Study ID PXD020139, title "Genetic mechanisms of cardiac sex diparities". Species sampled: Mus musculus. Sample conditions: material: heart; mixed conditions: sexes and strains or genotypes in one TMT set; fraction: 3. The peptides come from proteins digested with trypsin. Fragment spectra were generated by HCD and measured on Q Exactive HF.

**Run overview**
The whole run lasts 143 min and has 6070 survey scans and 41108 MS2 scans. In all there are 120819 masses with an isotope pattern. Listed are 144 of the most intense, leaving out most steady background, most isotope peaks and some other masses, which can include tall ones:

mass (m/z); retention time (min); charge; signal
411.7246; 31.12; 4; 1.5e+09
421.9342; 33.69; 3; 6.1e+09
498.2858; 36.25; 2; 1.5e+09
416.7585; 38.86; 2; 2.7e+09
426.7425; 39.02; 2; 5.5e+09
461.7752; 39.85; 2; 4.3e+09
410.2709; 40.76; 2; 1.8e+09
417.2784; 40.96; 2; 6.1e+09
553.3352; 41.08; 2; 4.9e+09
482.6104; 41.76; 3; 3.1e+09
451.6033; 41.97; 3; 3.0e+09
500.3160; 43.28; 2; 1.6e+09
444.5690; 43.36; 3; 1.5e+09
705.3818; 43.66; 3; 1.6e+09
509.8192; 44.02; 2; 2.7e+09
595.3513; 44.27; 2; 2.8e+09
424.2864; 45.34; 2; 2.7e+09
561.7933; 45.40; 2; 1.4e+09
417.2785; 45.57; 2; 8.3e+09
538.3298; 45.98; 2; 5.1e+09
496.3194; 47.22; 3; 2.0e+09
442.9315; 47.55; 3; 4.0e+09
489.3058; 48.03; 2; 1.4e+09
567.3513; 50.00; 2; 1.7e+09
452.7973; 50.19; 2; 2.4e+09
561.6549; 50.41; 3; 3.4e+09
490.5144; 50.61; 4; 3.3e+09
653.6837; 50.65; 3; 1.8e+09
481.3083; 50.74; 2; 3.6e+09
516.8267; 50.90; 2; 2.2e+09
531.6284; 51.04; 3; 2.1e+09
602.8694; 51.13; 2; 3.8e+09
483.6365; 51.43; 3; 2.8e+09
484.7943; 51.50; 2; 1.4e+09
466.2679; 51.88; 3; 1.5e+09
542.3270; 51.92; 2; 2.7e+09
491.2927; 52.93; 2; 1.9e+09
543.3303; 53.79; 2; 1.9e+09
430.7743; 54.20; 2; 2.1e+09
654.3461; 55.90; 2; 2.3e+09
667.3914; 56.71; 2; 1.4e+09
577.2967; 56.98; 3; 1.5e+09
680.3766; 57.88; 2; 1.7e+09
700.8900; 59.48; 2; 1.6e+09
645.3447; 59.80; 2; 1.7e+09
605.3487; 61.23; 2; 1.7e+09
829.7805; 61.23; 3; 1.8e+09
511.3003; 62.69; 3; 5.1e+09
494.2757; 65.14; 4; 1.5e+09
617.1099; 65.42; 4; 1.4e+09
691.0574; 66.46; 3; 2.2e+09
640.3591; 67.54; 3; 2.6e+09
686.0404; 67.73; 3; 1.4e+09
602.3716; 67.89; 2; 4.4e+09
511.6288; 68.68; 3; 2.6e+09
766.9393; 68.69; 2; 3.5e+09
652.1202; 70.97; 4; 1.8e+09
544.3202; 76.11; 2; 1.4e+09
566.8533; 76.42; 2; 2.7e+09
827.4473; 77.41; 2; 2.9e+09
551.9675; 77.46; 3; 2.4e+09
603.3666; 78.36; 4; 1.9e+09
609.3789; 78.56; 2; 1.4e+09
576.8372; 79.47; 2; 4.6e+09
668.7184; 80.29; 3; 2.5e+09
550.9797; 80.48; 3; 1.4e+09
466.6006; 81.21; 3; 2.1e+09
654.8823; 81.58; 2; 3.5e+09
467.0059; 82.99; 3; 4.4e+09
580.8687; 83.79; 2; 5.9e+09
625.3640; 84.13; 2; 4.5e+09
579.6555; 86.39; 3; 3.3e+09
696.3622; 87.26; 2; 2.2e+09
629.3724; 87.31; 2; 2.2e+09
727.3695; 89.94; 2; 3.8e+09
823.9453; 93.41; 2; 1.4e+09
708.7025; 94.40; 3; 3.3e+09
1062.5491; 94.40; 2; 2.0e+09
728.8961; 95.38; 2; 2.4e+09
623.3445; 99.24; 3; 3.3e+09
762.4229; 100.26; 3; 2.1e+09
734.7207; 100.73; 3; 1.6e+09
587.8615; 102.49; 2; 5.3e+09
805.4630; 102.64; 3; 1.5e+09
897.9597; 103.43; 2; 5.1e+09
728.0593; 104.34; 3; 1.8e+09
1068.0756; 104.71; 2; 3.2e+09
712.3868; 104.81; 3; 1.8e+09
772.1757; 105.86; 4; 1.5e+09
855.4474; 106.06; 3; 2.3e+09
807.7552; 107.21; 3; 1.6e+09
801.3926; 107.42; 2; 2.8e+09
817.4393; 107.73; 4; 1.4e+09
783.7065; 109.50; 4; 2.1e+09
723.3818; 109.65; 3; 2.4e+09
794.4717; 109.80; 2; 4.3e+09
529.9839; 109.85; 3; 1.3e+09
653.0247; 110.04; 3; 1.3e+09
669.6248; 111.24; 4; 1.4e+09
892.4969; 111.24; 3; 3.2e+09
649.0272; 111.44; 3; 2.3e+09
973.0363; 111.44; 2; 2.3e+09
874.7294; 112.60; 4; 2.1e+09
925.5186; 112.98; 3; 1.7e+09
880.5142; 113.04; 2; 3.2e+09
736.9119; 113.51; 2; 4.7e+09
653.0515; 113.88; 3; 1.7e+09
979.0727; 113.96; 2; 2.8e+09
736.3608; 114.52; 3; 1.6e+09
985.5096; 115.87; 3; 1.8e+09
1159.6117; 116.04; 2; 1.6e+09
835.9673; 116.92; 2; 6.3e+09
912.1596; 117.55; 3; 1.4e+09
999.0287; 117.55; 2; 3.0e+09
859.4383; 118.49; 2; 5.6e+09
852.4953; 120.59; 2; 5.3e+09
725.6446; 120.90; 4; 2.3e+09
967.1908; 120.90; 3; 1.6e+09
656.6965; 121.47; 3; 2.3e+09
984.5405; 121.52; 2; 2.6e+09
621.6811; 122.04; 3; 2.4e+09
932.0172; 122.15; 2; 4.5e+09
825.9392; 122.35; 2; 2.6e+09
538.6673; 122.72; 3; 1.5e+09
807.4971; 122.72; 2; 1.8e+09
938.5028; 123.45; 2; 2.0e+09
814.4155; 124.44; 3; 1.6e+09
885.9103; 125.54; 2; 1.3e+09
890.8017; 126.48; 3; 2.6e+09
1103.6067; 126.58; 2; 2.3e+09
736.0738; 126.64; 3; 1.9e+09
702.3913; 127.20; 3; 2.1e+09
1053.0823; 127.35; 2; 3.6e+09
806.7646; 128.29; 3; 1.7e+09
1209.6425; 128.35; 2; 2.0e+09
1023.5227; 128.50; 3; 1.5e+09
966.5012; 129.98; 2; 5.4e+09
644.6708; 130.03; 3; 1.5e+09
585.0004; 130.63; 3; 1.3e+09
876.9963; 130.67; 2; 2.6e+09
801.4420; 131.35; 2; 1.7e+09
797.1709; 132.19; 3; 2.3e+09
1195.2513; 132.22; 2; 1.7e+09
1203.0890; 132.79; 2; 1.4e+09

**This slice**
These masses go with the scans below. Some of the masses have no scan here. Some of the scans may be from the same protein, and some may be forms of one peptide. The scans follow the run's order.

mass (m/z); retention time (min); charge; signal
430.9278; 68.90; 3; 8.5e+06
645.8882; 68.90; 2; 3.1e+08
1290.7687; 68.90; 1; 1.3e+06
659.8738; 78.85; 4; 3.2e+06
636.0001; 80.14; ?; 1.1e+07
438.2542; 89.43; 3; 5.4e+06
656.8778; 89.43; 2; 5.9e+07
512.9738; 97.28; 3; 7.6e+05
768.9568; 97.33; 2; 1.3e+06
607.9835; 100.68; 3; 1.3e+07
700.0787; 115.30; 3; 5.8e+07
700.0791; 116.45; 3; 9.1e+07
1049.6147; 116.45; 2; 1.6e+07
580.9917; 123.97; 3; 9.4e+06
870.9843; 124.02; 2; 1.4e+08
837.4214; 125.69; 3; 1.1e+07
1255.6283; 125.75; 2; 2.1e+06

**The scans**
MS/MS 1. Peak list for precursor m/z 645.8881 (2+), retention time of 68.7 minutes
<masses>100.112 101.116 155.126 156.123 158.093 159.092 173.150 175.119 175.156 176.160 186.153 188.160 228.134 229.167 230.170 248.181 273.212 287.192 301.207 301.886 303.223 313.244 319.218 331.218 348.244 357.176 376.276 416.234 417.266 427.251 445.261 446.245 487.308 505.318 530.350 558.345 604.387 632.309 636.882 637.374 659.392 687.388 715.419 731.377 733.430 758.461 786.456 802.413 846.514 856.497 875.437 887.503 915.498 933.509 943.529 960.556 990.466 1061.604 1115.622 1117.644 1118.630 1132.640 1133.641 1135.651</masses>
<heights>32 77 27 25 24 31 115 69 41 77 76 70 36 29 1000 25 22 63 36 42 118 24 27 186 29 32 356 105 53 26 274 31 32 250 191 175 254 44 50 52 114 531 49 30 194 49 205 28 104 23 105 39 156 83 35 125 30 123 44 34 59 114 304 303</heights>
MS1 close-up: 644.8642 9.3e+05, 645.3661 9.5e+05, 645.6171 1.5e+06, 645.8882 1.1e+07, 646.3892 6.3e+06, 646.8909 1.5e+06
Peak assignments: 230.170 = intact tag | 687.388 = b4 | 376.276 = y1 | 445.261 = b2 | 604.387 = y3 | 505.318 = y2 | 786.456 = b5 | 733.430 = y4 | 530.350 = a3 | 331.218 = b1 | 558.345 = b3 | 915.498 = b6 | 960.556 = y6 | 303.223 = a1 | 659.392 = a4 | 846.514 = y5 | 417.266 = a2 | 637.374 = precursor-NH3²⁺ | 636.882 = precursor-H2O²⁺ | 758.461 = a5 | 715.419 = y4-H2O | 887.503 = a6 | 228.134 = internal NL | 943.529 = y6-NH3 | 487.308 = y2-H2O | 357.176 = internal NLE | 427.251 = b2-H2O
Rank 1: [+229.1629]-TNLEVEK[+229.1629] (prob. 99%)
Protein: Titin (Ttn, A2ASS6)

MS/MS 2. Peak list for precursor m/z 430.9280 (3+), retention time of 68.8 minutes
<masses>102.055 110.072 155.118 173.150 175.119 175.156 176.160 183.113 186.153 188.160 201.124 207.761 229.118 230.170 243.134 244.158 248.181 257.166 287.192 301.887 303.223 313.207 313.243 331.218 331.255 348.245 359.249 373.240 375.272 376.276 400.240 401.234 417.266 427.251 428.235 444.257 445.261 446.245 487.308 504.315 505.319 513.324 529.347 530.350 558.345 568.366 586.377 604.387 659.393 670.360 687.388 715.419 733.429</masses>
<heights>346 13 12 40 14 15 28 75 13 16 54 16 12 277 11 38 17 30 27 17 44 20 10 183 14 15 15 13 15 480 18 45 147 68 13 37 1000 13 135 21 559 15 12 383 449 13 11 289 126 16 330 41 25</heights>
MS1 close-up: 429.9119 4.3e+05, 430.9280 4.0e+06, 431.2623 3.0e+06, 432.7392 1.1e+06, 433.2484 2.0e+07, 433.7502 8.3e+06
The same neutral mass as scan 1, in a different charge state and at about the same time. The peaks in common include that scan's b1, b2, b3, b4, y1, y2, y3 and y4.
Peak assignments: 445.261 = b2 | 505.319 = y2 | 376.276 = y1 | 558.345 = b3 | 530.350 = a3 | 102.055 = immonium E | 687.388 = b4 | 604.387 = y3 | 230.170 = intact tag | 331.218 = b1 | 417.266 = a2 | 487.308 = y2-H2O | 659.393 = a4 | 427.251 = b2-H2O | 201.124 = internal EV-CO | 303.223 = a1 | 715.419 = y4-H2O | 244.158 = y2-H2O²⁺ | 733.429 = y4 | 670.360 = b4-NH3 | 359.249 = y1-NH3 | 428.235 = b2-NH3 | 229.118 = internal EV | 586.377 = y3-H2O | 243.134 = internal LE
Rank 1: [+229.1629]-TNLEVEK[+229.1629] (prob. 99%)
Protein: Titin (Ttn, A2ASS6)

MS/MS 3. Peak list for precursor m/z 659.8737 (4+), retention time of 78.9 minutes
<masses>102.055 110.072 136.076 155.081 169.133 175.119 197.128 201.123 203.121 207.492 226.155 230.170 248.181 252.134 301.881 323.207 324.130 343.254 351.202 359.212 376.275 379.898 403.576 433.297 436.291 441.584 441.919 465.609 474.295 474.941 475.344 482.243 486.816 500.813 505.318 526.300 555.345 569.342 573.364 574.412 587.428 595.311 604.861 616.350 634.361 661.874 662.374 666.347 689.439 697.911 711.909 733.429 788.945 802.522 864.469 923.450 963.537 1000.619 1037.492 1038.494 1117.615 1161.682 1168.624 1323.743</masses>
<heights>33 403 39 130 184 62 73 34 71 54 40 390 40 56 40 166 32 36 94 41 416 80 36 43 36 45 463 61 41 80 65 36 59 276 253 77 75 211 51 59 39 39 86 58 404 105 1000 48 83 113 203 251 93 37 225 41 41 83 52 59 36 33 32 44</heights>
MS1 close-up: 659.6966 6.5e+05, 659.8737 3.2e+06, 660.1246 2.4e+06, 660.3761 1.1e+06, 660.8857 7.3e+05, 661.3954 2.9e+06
Peak assignments: 662.374 = b9²⁺ | 441.919 = b9³⁺ | 376.275 = y1 | 634.361 = y3 | 110.072 = immonium H | 230.170 = intact tag | 500.813 = b6²⁺ | 505.318 = y2 | 733.429 = y4 | 864.469 = y5 | 569.342 = b7²⁺ | 711.909 = b10²⁺ | 169.133 = internal VP-CO | 155.081 = internal PG | 351.202 = internal VPGP | 788.945 = b12²⁺ | 604.861 = b8²⁺ | 1000.619 = b6 | 474.941 = b10³⁺ | 379.898 = b7³⁺ | 526.300 = b12³⁺ | 197.128 = internal VP | 616.350 = y3-H2O | 252.134 = internal PGP | 1323.743 = b9 | 963.537 = y6 | 587.428 = b1 | 1117.615 = y8 | 482.243 = internal PGPVM | 403.576 = b8³⁺ | 436.291 = b5²⁺ | 102.055 = immonium E | 324.130 = internal GEH
Rank 1: [+229.1629]-K[+229.1629]AGVGEHADVPGPVMVEEK[+229.1629] (prob. 99%)
Protein: Titin (Ttn, A2ASS6)

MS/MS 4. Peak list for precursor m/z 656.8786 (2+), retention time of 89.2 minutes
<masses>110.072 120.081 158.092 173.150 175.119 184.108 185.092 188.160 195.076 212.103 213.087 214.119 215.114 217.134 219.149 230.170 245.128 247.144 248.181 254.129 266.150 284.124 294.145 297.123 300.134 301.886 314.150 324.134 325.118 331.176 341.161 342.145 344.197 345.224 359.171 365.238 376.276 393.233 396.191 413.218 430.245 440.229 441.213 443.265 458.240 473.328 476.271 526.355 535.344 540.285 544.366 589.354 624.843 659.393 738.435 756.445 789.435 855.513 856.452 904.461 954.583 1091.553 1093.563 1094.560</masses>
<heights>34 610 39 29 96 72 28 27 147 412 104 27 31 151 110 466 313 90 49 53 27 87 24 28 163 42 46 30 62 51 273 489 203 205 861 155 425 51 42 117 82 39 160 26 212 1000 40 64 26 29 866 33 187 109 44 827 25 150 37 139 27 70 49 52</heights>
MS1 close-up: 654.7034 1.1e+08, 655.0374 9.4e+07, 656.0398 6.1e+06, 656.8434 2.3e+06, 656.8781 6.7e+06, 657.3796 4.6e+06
Peak assignments: 473.328 = y2 | 544.366 = y3 | 359.171 = b3 | 756.445 = y5 | 120.081 = immonium F | 342.145 = b3-NH3 | 230.170 = intact tag | 376.276 = y1 | 212.103 = b2 | 245.128 = internal PF | 341.161 = b3-H2O | 458.240 = b4 | 344.197 = internal PFV | 441.213 = b4-NH3 | 217.134 = internal PF-CO | 855.513 = y6 | 195.076 = b2-NH3 | 219.149 = internal FV-CO | 659.393 = y4 | 213.087 = internal PD | 247.144 = internal FV | 284.124 = internal PDA | 430.245 = a4 | 184.108 = a2 | 526.355 = y3-H2O | 331.176 = a3 | 738.435 = y5-H2O | 440.229 = b4-H2O | 540.285 = b5-NH3 | 185.092 = internal PD-CO | 954.583 = y7 | 443.265 = internal PFVV
Rank 1: NPFVVPDAPK[+229.1629] (prob. 99%)
Protein: Titin (Ttn, A2ASS6)

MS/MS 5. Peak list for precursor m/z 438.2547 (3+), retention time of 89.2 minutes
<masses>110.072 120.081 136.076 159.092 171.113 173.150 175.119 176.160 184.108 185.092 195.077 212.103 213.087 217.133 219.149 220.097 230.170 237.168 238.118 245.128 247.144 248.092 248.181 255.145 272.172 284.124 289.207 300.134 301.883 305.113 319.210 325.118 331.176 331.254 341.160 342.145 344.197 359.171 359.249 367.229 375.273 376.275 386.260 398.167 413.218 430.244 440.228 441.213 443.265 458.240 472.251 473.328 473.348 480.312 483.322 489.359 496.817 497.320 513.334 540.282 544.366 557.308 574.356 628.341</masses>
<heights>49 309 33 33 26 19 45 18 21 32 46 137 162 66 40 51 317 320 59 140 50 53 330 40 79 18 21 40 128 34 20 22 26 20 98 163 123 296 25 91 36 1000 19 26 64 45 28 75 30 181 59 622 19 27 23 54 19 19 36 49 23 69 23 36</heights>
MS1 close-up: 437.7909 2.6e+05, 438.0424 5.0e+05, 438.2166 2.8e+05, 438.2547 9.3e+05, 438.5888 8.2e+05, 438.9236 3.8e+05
The same neutral mass as scan 4, at another charge and at about the same time. The peaks in common include scan 4's b2, b3, b4, y1, y2 and y3.
Peak assignments: 376.275 = y1 | 473.328 = y2 | 237.168 = y2²⁺ | 230.170 = intact tag | 120.081 = immonium F | 359.171 = b3 | 458.240 = b4 | 342.145 = b3-NH3 | 213.087 = internal PD | 245.128 = internal PF | 212.103 = b2 | 344.197 = internal PFV | 341.160 = b3-H2O | 441.213 = b4-NH3 | 557.308 = b5 | 217.133 = internal PF-CO | 247.144 = internal FV | 540.282 = b5-NH3 | 195.077 = b2-NH3 | 430.244 = a4 | 219.149 = internal FV-CO | 185.092 = internal PD-CO | 443.265 = internal PFVV | 440.228 = b4-H2O | 331.176 = a3 | 359.249 = y1-NH3 | 544.366 = y3 | 184.108 = a2 | 284.124 = internal PDA
Rank 1: NPFVVPDAPK[+229.1629] (prob. 99%)
Protein: Titin (Ttn, A2ASS6)

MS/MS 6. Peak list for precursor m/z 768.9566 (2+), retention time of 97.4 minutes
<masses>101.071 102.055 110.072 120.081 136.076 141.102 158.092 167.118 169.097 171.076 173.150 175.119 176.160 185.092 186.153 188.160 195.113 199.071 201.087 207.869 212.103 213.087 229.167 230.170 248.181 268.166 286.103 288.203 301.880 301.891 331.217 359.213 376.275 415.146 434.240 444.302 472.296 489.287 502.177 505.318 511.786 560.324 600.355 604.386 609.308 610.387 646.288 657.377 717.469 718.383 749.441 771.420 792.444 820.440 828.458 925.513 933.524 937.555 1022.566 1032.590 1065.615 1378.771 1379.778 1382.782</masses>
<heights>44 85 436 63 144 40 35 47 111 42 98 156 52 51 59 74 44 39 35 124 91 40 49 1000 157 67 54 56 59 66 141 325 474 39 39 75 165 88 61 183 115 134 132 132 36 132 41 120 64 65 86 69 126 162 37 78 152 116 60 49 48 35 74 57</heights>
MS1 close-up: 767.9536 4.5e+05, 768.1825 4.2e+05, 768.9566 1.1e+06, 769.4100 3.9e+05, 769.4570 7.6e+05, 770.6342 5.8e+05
Peak assignments: 230.170 = intact tag | 376.275 = y1 | 359.213 = b1 | 505.318 = y2 | 472.296 = b2 | 820.440 = b5 | 933.524 = b6 | 136.076 = immonium Y | 331.217 = a1 | 600.355 = b3 | 604.386 = y3 | 792.444 = a5 | 657.377 = b4 | 937.555 = y6 | 102.055 = immonium E | 444.302 = a2 | 717.469 = y4 | 1032.590 = b7 | 1065.615 = y7 | 101.071 = immonium Q
Rank 1: [+229.1629]-EIQGYIVEK[+229.1629] (prob. 99%)
Protein: Titin (Ttn, A2ASS6)

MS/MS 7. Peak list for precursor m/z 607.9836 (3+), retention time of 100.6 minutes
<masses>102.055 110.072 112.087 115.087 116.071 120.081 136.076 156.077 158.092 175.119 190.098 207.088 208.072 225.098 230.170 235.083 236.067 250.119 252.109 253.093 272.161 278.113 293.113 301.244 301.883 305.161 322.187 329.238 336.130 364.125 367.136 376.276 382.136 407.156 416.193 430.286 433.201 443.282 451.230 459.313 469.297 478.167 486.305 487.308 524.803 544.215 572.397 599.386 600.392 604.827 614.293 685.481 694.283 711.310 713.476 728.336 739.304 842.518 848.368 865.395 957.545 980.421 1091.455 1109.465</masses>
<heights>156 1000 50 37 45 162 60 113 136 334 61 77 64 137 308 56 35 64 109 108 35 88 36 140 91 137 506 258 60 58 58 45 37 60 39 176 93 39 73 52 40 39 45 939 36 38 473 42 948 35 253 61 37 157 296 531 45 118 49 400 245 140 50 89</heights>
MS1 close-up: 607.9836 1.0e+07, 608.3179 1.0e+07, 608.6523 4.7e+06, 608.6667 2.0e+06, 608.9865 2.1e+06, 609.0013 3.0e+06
Peak assignments: 110.072 = immonium H | 600.392 = b4 | 487.308 = b3 | 728.336 = y5 | 322.187 = y2 | 572.397 = a4 | 865.395 = y6 | 175.119 = y1 | 230.170 = intact tag | 713.476 = b5 | 329.238 = b1 | 614.293 = y4 | 957.545 = b7 | 430.286 = b2 | 120.081 = immonium F | 711.310 = y5-NH3 | 102.055 = immonium E | 301.244 = a1 | 980.421 = y7 | 225.098 = internal N[+0.9840]H-CO | 305.161 = y2-NH3 | 158.092 = y1-NH3 | 842.518 = b6 | 252.109 = internal HN | 253.093 = internal N[+0.9840]H | 433.201 = y6²⁺ | 1109.465 = y8 | 278.113 = internal NY | 451.230 = y3 | 250.119 = internal NY-CO | 685.481 = a5 | 136.076 = immonium Y | 407.156 = internal NYE | 367.136 = internal N[+0.9840]HN | 364.125 = internal EN[+0.9840]H-H2O | 459.313 = a3 | 1091.455 = y8-H2O | 112.087 = immonium R-NH3 | 848.368 = y6-NH3 | 469.297 = b3-H2O | 544.215 = internal HNYE | 382.136 = internal EN[+0.9840]H | 293.113 = internal YE | 272.161 = internal TGL | 604.827 = b9²⁺
Rank 1: [+229.1629]-VTGLLEN[+0.9840]HNYEFR (prob. 99%)
Protein: Titin (Ttn, A2ASS6)

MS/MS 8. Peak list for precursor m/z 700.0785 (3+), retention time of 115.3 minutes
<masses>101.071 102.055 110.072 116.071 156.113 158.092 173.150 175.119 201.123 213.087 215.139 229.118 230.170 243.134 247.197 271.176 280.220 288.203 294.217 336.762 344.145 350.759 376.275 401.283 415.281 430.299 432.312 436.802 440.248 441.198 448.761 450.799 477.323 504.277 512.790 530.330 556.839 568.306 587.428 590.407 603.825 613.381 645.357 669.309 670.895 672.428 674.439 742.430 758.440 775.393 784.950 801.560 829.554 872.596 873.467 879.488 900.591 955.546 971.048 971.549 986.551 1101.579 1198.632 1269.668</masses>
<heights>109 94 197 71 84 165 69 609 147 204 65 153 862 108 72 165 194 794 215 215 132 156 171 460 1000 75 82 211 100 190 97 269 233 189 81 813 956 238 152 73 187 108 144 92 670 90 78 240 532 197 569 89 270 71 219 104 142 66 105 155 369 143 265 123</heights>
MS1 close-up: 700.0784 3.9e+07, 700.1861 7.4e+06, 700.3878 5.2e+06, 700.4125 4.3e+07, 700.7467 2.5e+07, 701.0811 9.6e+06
Peak assignments: 415.281 = b3²⁺ | 556.839 = b6²⁺ | 230.170 = intact tag | 530.330 = y4 | 288.203 = y2 | 670.895 = b8²⁺ | 175.119 = y1 | 784.950 = b10²⁺ | 758.440 = y6 | 986.551 = y8 | 829.554 = b3 | 450.799 = b4²⁺ | 1198.632 = y10 | 873.467 = y7 | 294.217 = b1²⁺ | 213.087 = internal PD | 441.198 = internal PDID | 158.092 = y1-NH3 | 271.176 = y2-NH3 | 350.759 = b2²⁺ | 229.118 = internal DI | 587.428 = b1 | 201.123 = internal DI-CO | 645.357 = y5 | 1101.579 = y9 | 900.591 = b4 | 344.145 = internal DID | 1269.668 = y11 | 613.381 = b7²⁺ | 243.134 = internal LE | 102.055 = immonium E | 669.309 = internal PDIDLD | 801.560 = a3 | 872.596 = a4 | 215.139 = internal LE-CO
Rank 1: [+229.1629]-K[+229.1629]LEAPDIDLDLELR (prob. 99%)
Protein: Titin (Ttn, A2ASS6)

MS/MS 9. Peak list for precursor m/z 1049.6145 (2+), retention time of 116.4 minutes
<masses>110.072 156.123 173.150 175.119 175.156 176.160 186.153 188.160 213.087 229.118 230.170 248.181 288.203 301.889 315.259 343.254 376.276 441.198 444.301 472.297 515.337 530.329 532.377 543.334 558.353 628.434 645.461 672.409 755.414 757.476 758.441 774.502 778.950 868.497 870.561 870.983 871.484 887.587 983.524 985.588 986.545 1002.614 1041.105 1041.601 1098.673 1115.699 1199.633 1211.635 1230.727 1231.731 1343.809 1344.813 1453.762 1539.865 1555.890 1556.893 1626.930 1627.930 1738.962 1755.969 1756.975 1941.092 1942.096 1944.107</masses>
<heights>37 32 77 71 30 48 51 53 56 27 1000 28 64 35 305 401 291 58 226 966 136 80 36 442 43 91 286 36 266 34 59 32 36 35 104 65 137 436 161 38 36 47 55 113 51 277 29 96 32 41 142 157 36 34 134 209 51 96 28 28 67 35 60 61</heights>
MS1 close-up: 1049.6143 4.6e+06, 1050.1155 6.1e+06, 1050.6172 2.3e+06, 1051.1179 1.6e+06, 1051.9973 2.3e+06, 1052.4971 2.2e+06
Peak assignments: 230.170 = intact tag | 472.297 = b2 | 543.334 = b3 | 887.587 = y5 | 343.254 = b1 | 315.259 = a1 | 376.276 = y1 | 645.461 = y3 | 1115.699 = y7 | 755.414 = b5 | 444.301 = a2 | 1556.893 = y11 13C | 983.524 = b7 | 1344.813 = y9 13C | 1343.809 = y9 | 515.337 = a3 | 1555.890 = y11 | 1041.601 = precursor-NH3²⁺ 13C | 870.561 = y5-NH3 | 1627.930 = y12 13C | 1211.635 = b9 | 628.434 = y3-NH3 | 441.198 = internal PDID | 213.087 = internal PD | 1041.105 = precursor-NH3²⁺ | 1098.673 = y7-NH3 | 1626.930 = y12 | 1002.614 = y6 | 558.353 = y7²⁺ | 1231.731 = y8 13C | 985.588 = y6-NH3 | 672.409 = y9²⁺ | 532.377 = y2 | 1453.762 = b11 | 868.497 = b6 | 757.476 = y4-NH3 | 1230.727 = y8 | 774.502 = y4 | 1755.969 = y13 | 229.118 = internal DI
Rank 1: [+229.1629]-LEAPDIDLDLELRK[+229.1629] (prob. 99%)
Protein: Titin (Ttn, A2ASS6)

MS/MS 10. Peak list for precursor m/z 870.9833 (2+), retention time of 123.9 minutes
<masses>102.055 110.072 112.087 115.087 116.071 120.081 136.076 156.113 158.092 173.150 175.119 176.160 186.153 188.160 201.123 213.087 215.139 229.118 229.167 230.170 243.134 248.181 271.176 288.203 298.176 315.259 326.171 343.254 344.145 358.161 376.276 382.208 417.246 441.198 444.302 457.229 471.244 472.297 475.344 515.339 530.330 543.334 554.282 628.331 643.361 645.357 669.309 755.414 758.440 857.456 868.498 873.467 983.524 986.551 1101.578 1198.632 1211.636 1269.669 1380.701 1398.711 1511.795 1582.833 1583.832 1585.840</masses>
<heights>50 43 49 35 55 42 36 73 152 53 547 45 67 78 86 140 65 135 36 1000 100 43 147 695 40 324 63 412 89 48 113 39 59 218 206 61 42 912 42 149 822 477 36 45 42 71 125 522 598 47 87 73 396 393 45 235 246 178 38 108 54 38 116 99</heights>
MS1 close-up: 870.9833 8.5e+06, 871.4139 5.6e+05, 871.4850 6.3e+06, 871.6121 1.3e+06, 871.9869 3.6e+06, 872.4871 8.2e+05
Relative to scan 8, the neutral mass is about 357.26 Da lighter. Shared peaks include that scan's y4, y5, y6, y7, y8, y9, y10 and y11. Moved by the same mass: that scan's b3 to 472.297 (b2 here), b4 to 543.334 (b3 here).
Peak assignments: 230.170 = intact tag | 472.297 = b2 | 530.330 = y4 | 288.203 = y2 | 758.440 = y6 | 175.119 = y1 | 755.414 = b5 | 543.334 = b3 | 343.254 = b1 | 983.524 = b7 | 986.551 = y8 | 315.259 = a1 | 1211.636 = b9 | 1198.632 = y10 | 441.198 = internal PDID | 444.302 = a2 | 1269.669 = y11 | 158.092 = y1-NH3 | 515.339 = a3 | 271.176 = y2-NH3 | 213.087 = internal PD | 229.118 = internal DI | 669.309 = internal PDIDLD | 1398.711 = y12 | 243.134 = internal LE | 344.145 = internal DID | 868.498 = b6 | 201.123 = internal DI-CO | 873.467 = y7 | 645.357 = y5 | 215.139 = internal LE-CO | 326.171 = internal PDI | 457.229 = internal DIDL | 417.246 = y3 | 102.055 = immonium E | 112.087 = immonium R-NH3 | 358.161 = internal DLE | 1101.578 = y9 | 628.331 = y5-NH3 | 471.244 = internal LDLE | 1380.701 = y12-H2O | 554.282 = internal PDIDL
Rank 1: [+229.1629]-LEAPDIDLDLELR (prob. 99%)
Protein: Titin (Ttn, A2ASS6)

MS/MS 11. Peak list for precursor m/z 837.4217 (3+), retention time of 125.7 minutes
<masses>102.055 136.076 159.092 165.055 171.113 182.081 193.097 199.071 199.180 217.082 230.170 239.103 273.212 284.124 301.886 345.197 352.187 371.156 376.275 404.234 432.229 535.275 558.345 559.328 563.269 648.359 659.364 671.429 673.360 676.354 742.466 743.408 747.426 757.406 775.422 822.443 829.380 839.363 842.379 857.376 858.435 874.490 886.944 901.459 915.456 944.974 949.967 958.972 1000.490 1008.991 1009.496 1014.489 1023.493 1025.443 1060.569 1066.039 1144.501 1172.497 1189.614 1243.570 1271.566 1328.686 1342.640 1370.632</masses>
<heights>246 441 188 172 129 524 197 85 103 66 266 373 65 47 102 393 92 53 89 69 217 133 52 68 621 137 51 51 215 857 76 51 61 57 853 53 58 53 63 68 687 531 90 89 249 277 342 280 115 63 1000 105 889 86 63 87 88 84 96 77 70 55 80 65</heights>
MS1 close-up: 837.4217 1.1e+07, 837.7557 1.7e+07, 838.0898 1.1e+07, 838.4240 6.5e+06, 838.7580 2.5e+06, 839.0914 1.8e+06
Peak assignments: 1023.493 = b17²⁺ | 676.354 = b4 | 775.422 = b5 | 858.435 = b13²⁺ | 563.269 = b3 | 874.490 = b6 | 182.081 = y1 | 136.076 = immonium Y | 345.197 = b1 | 239.103 = y2 | 949.967 = b16-H2O²⁺ | 958.972 = b16²⁺ | 230.170 = intact tag | 915.456 = b15²⁺ | 102.055 = immonium E | 432.229 = b2 | 673.360 = b9²⁺ | 159.092 = immonium W | 648.359 = a4 | 535.275 = a3 | 171.113 = internal LG | 1014.489 = b17-H2O²⁺ | 1189.614 = b8 | 352.187 = y3 | 886.944 = b14²⁺ | 199.071 = internal SE-H2O | 404.234 = a2 | 217.082 = internal SE | 1060.569 = b7 | 747.426 = a5 | 757.406 = b11²⁺ | 1328.686 = b9-NH3 | 371.156 = internal PASD
Rank 1: [+229.1629]-DSMIVVWERPASDGGSEILGY (prob. 99%)
Protein: Titin (Ttn, A2ASS6)

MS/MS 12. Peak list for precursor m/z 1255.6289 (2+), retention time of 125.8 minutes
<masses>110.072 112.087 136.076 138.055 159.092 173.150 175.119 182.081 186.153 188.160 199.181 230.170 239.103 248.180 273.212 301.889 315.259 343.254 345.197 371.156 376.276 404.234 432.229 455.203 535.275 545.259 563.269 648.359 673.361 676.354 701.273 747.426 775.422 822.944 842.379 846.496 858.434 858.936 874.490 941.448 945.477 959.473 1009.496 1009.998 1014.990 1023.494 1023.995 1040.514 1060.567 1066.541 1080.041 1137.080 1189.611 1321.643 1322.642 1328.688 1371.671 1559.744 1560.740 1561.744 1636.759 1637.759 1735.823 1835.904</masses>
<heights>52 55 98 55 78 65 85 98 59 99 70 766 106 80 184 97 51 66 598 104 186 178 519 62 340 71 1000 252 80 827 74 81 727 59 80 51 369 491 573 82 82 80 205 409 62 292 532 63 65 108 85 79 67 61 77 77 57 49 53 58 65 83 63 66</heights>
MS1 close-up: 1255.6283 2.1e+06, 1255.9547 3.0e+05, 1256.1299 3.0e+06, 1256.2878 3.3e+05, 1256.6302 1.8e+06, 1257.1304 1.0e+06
Same neutral mass as scan 11, at another charge and at about the same time. Shared peaks include scan 11's b5, b6, b7, b8, b13²⁺, b17²⁺, y1 and y2.
Peak assignments: 563.269 = b3 | 676.354 = b4 | 230.170 = intact tag | 775.422 = b5 | 345.197 = b1 | 874.490 = b6 | 1023.995 = b17²⁺ 13C | 432.229 = b2 | 858.936 = b13²⁺ 13C | 858.434 = b13²⁺ | 535.275 = a3 | 1023.494 = b17²⁺ | 648.359 = a4 | 404.234 = a2 | 239.103 = y2 | 371.156 = internal PASD | 182.081 = y1 | 136.076 = immonium Y | 1080.041 = b18²⁺ | 1637.759 = y15 13C | 747.426 = a5 | 159.092 = immonium W | 1322.642 = y13 13C | 1328.688 = b9-NH3 | 545.259 = b3-H2O | 1189.611 = b8 | 1060.567 = b7 | 1636.759 = y15 | 1735.823 = y16 | 1014.990 = b17-NH3²⁺ | 1321.643 = y13 | 112.087 = immonium R-NH3 | 846.496 = a6
Rank 1: [+229.1629]-DSMIVVWERPASDGGSEILGY (prob. 99%)
Protein: Titin (Ttn, A2ASS6)

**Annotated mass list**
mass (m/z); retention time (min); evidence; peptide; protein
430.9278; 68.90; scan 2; [+229.1629]-TNLEVEK[+229.1629]; Ttn
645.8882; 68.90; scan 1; [+229.1629]-TNLEVEK[+229.1629]; Ttn
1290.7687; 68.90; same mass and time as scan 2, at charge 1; [+229.1629]-TNLEVEK[+229.1629]; Ttn
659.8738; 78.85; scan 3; [+229.1629]-K[+229.1629]AGVGEHADVPGPVMVEEK[+229.1629]; Ttn
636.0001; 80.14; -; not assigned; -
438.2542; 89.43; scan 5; NPFVVPDAPK[+229.1629]; Ttn
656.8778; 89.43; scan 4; NPFVVPDAPK[+229.1629]; Ttn
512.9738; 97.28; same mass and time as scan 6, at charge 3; [+229.1629]-EIQGYIVEK[+229.1629]; Ttn
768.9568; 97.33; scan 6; [+229.1629]-EIQGYIVEK[+229.1629]; Ttn
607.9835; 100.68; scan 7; [+229.1629]-VTGLLEN[+0.9840]HNYEFR; Ttn
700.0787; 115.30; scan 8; [+229.1629]-K[+229.1629]LEAPDIDLDLELR; Ttn
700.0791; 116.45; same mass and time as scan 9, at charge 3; [+229.1629]-LEAPDIDLDLELRK[+229.1629]; Ttn
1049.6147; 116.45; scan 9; [+229.1629]-LEAPDIDLDLELRK[+229.1629]; Ttn
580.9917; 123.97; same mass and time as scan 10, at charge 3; [+229.1629]-LEAPDIDLDLELR; Ttn
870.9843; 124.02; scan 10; [+229.1629]-LEAPDIDLDLELR; Ttn
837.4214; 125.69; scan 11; [+229.1629]-DSMIVVWERPASDGGSEILGY; Ttn
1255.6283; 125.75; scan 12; [+229.1629]-DSMIVVWERPASDGGSEILGY; Ttn

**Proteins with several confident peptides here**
- Scans 1, 2, 3, 4, 5, 6, 7, 8, 9, 10, 11 and 12: 9 peptides of Titin (Ttn, A2ASS6). These scans cover residues 24521-24530, 24540-24560, 24587-24599, 24657-24665, 24685-24691 and 24707-24739 of its 35213 residues.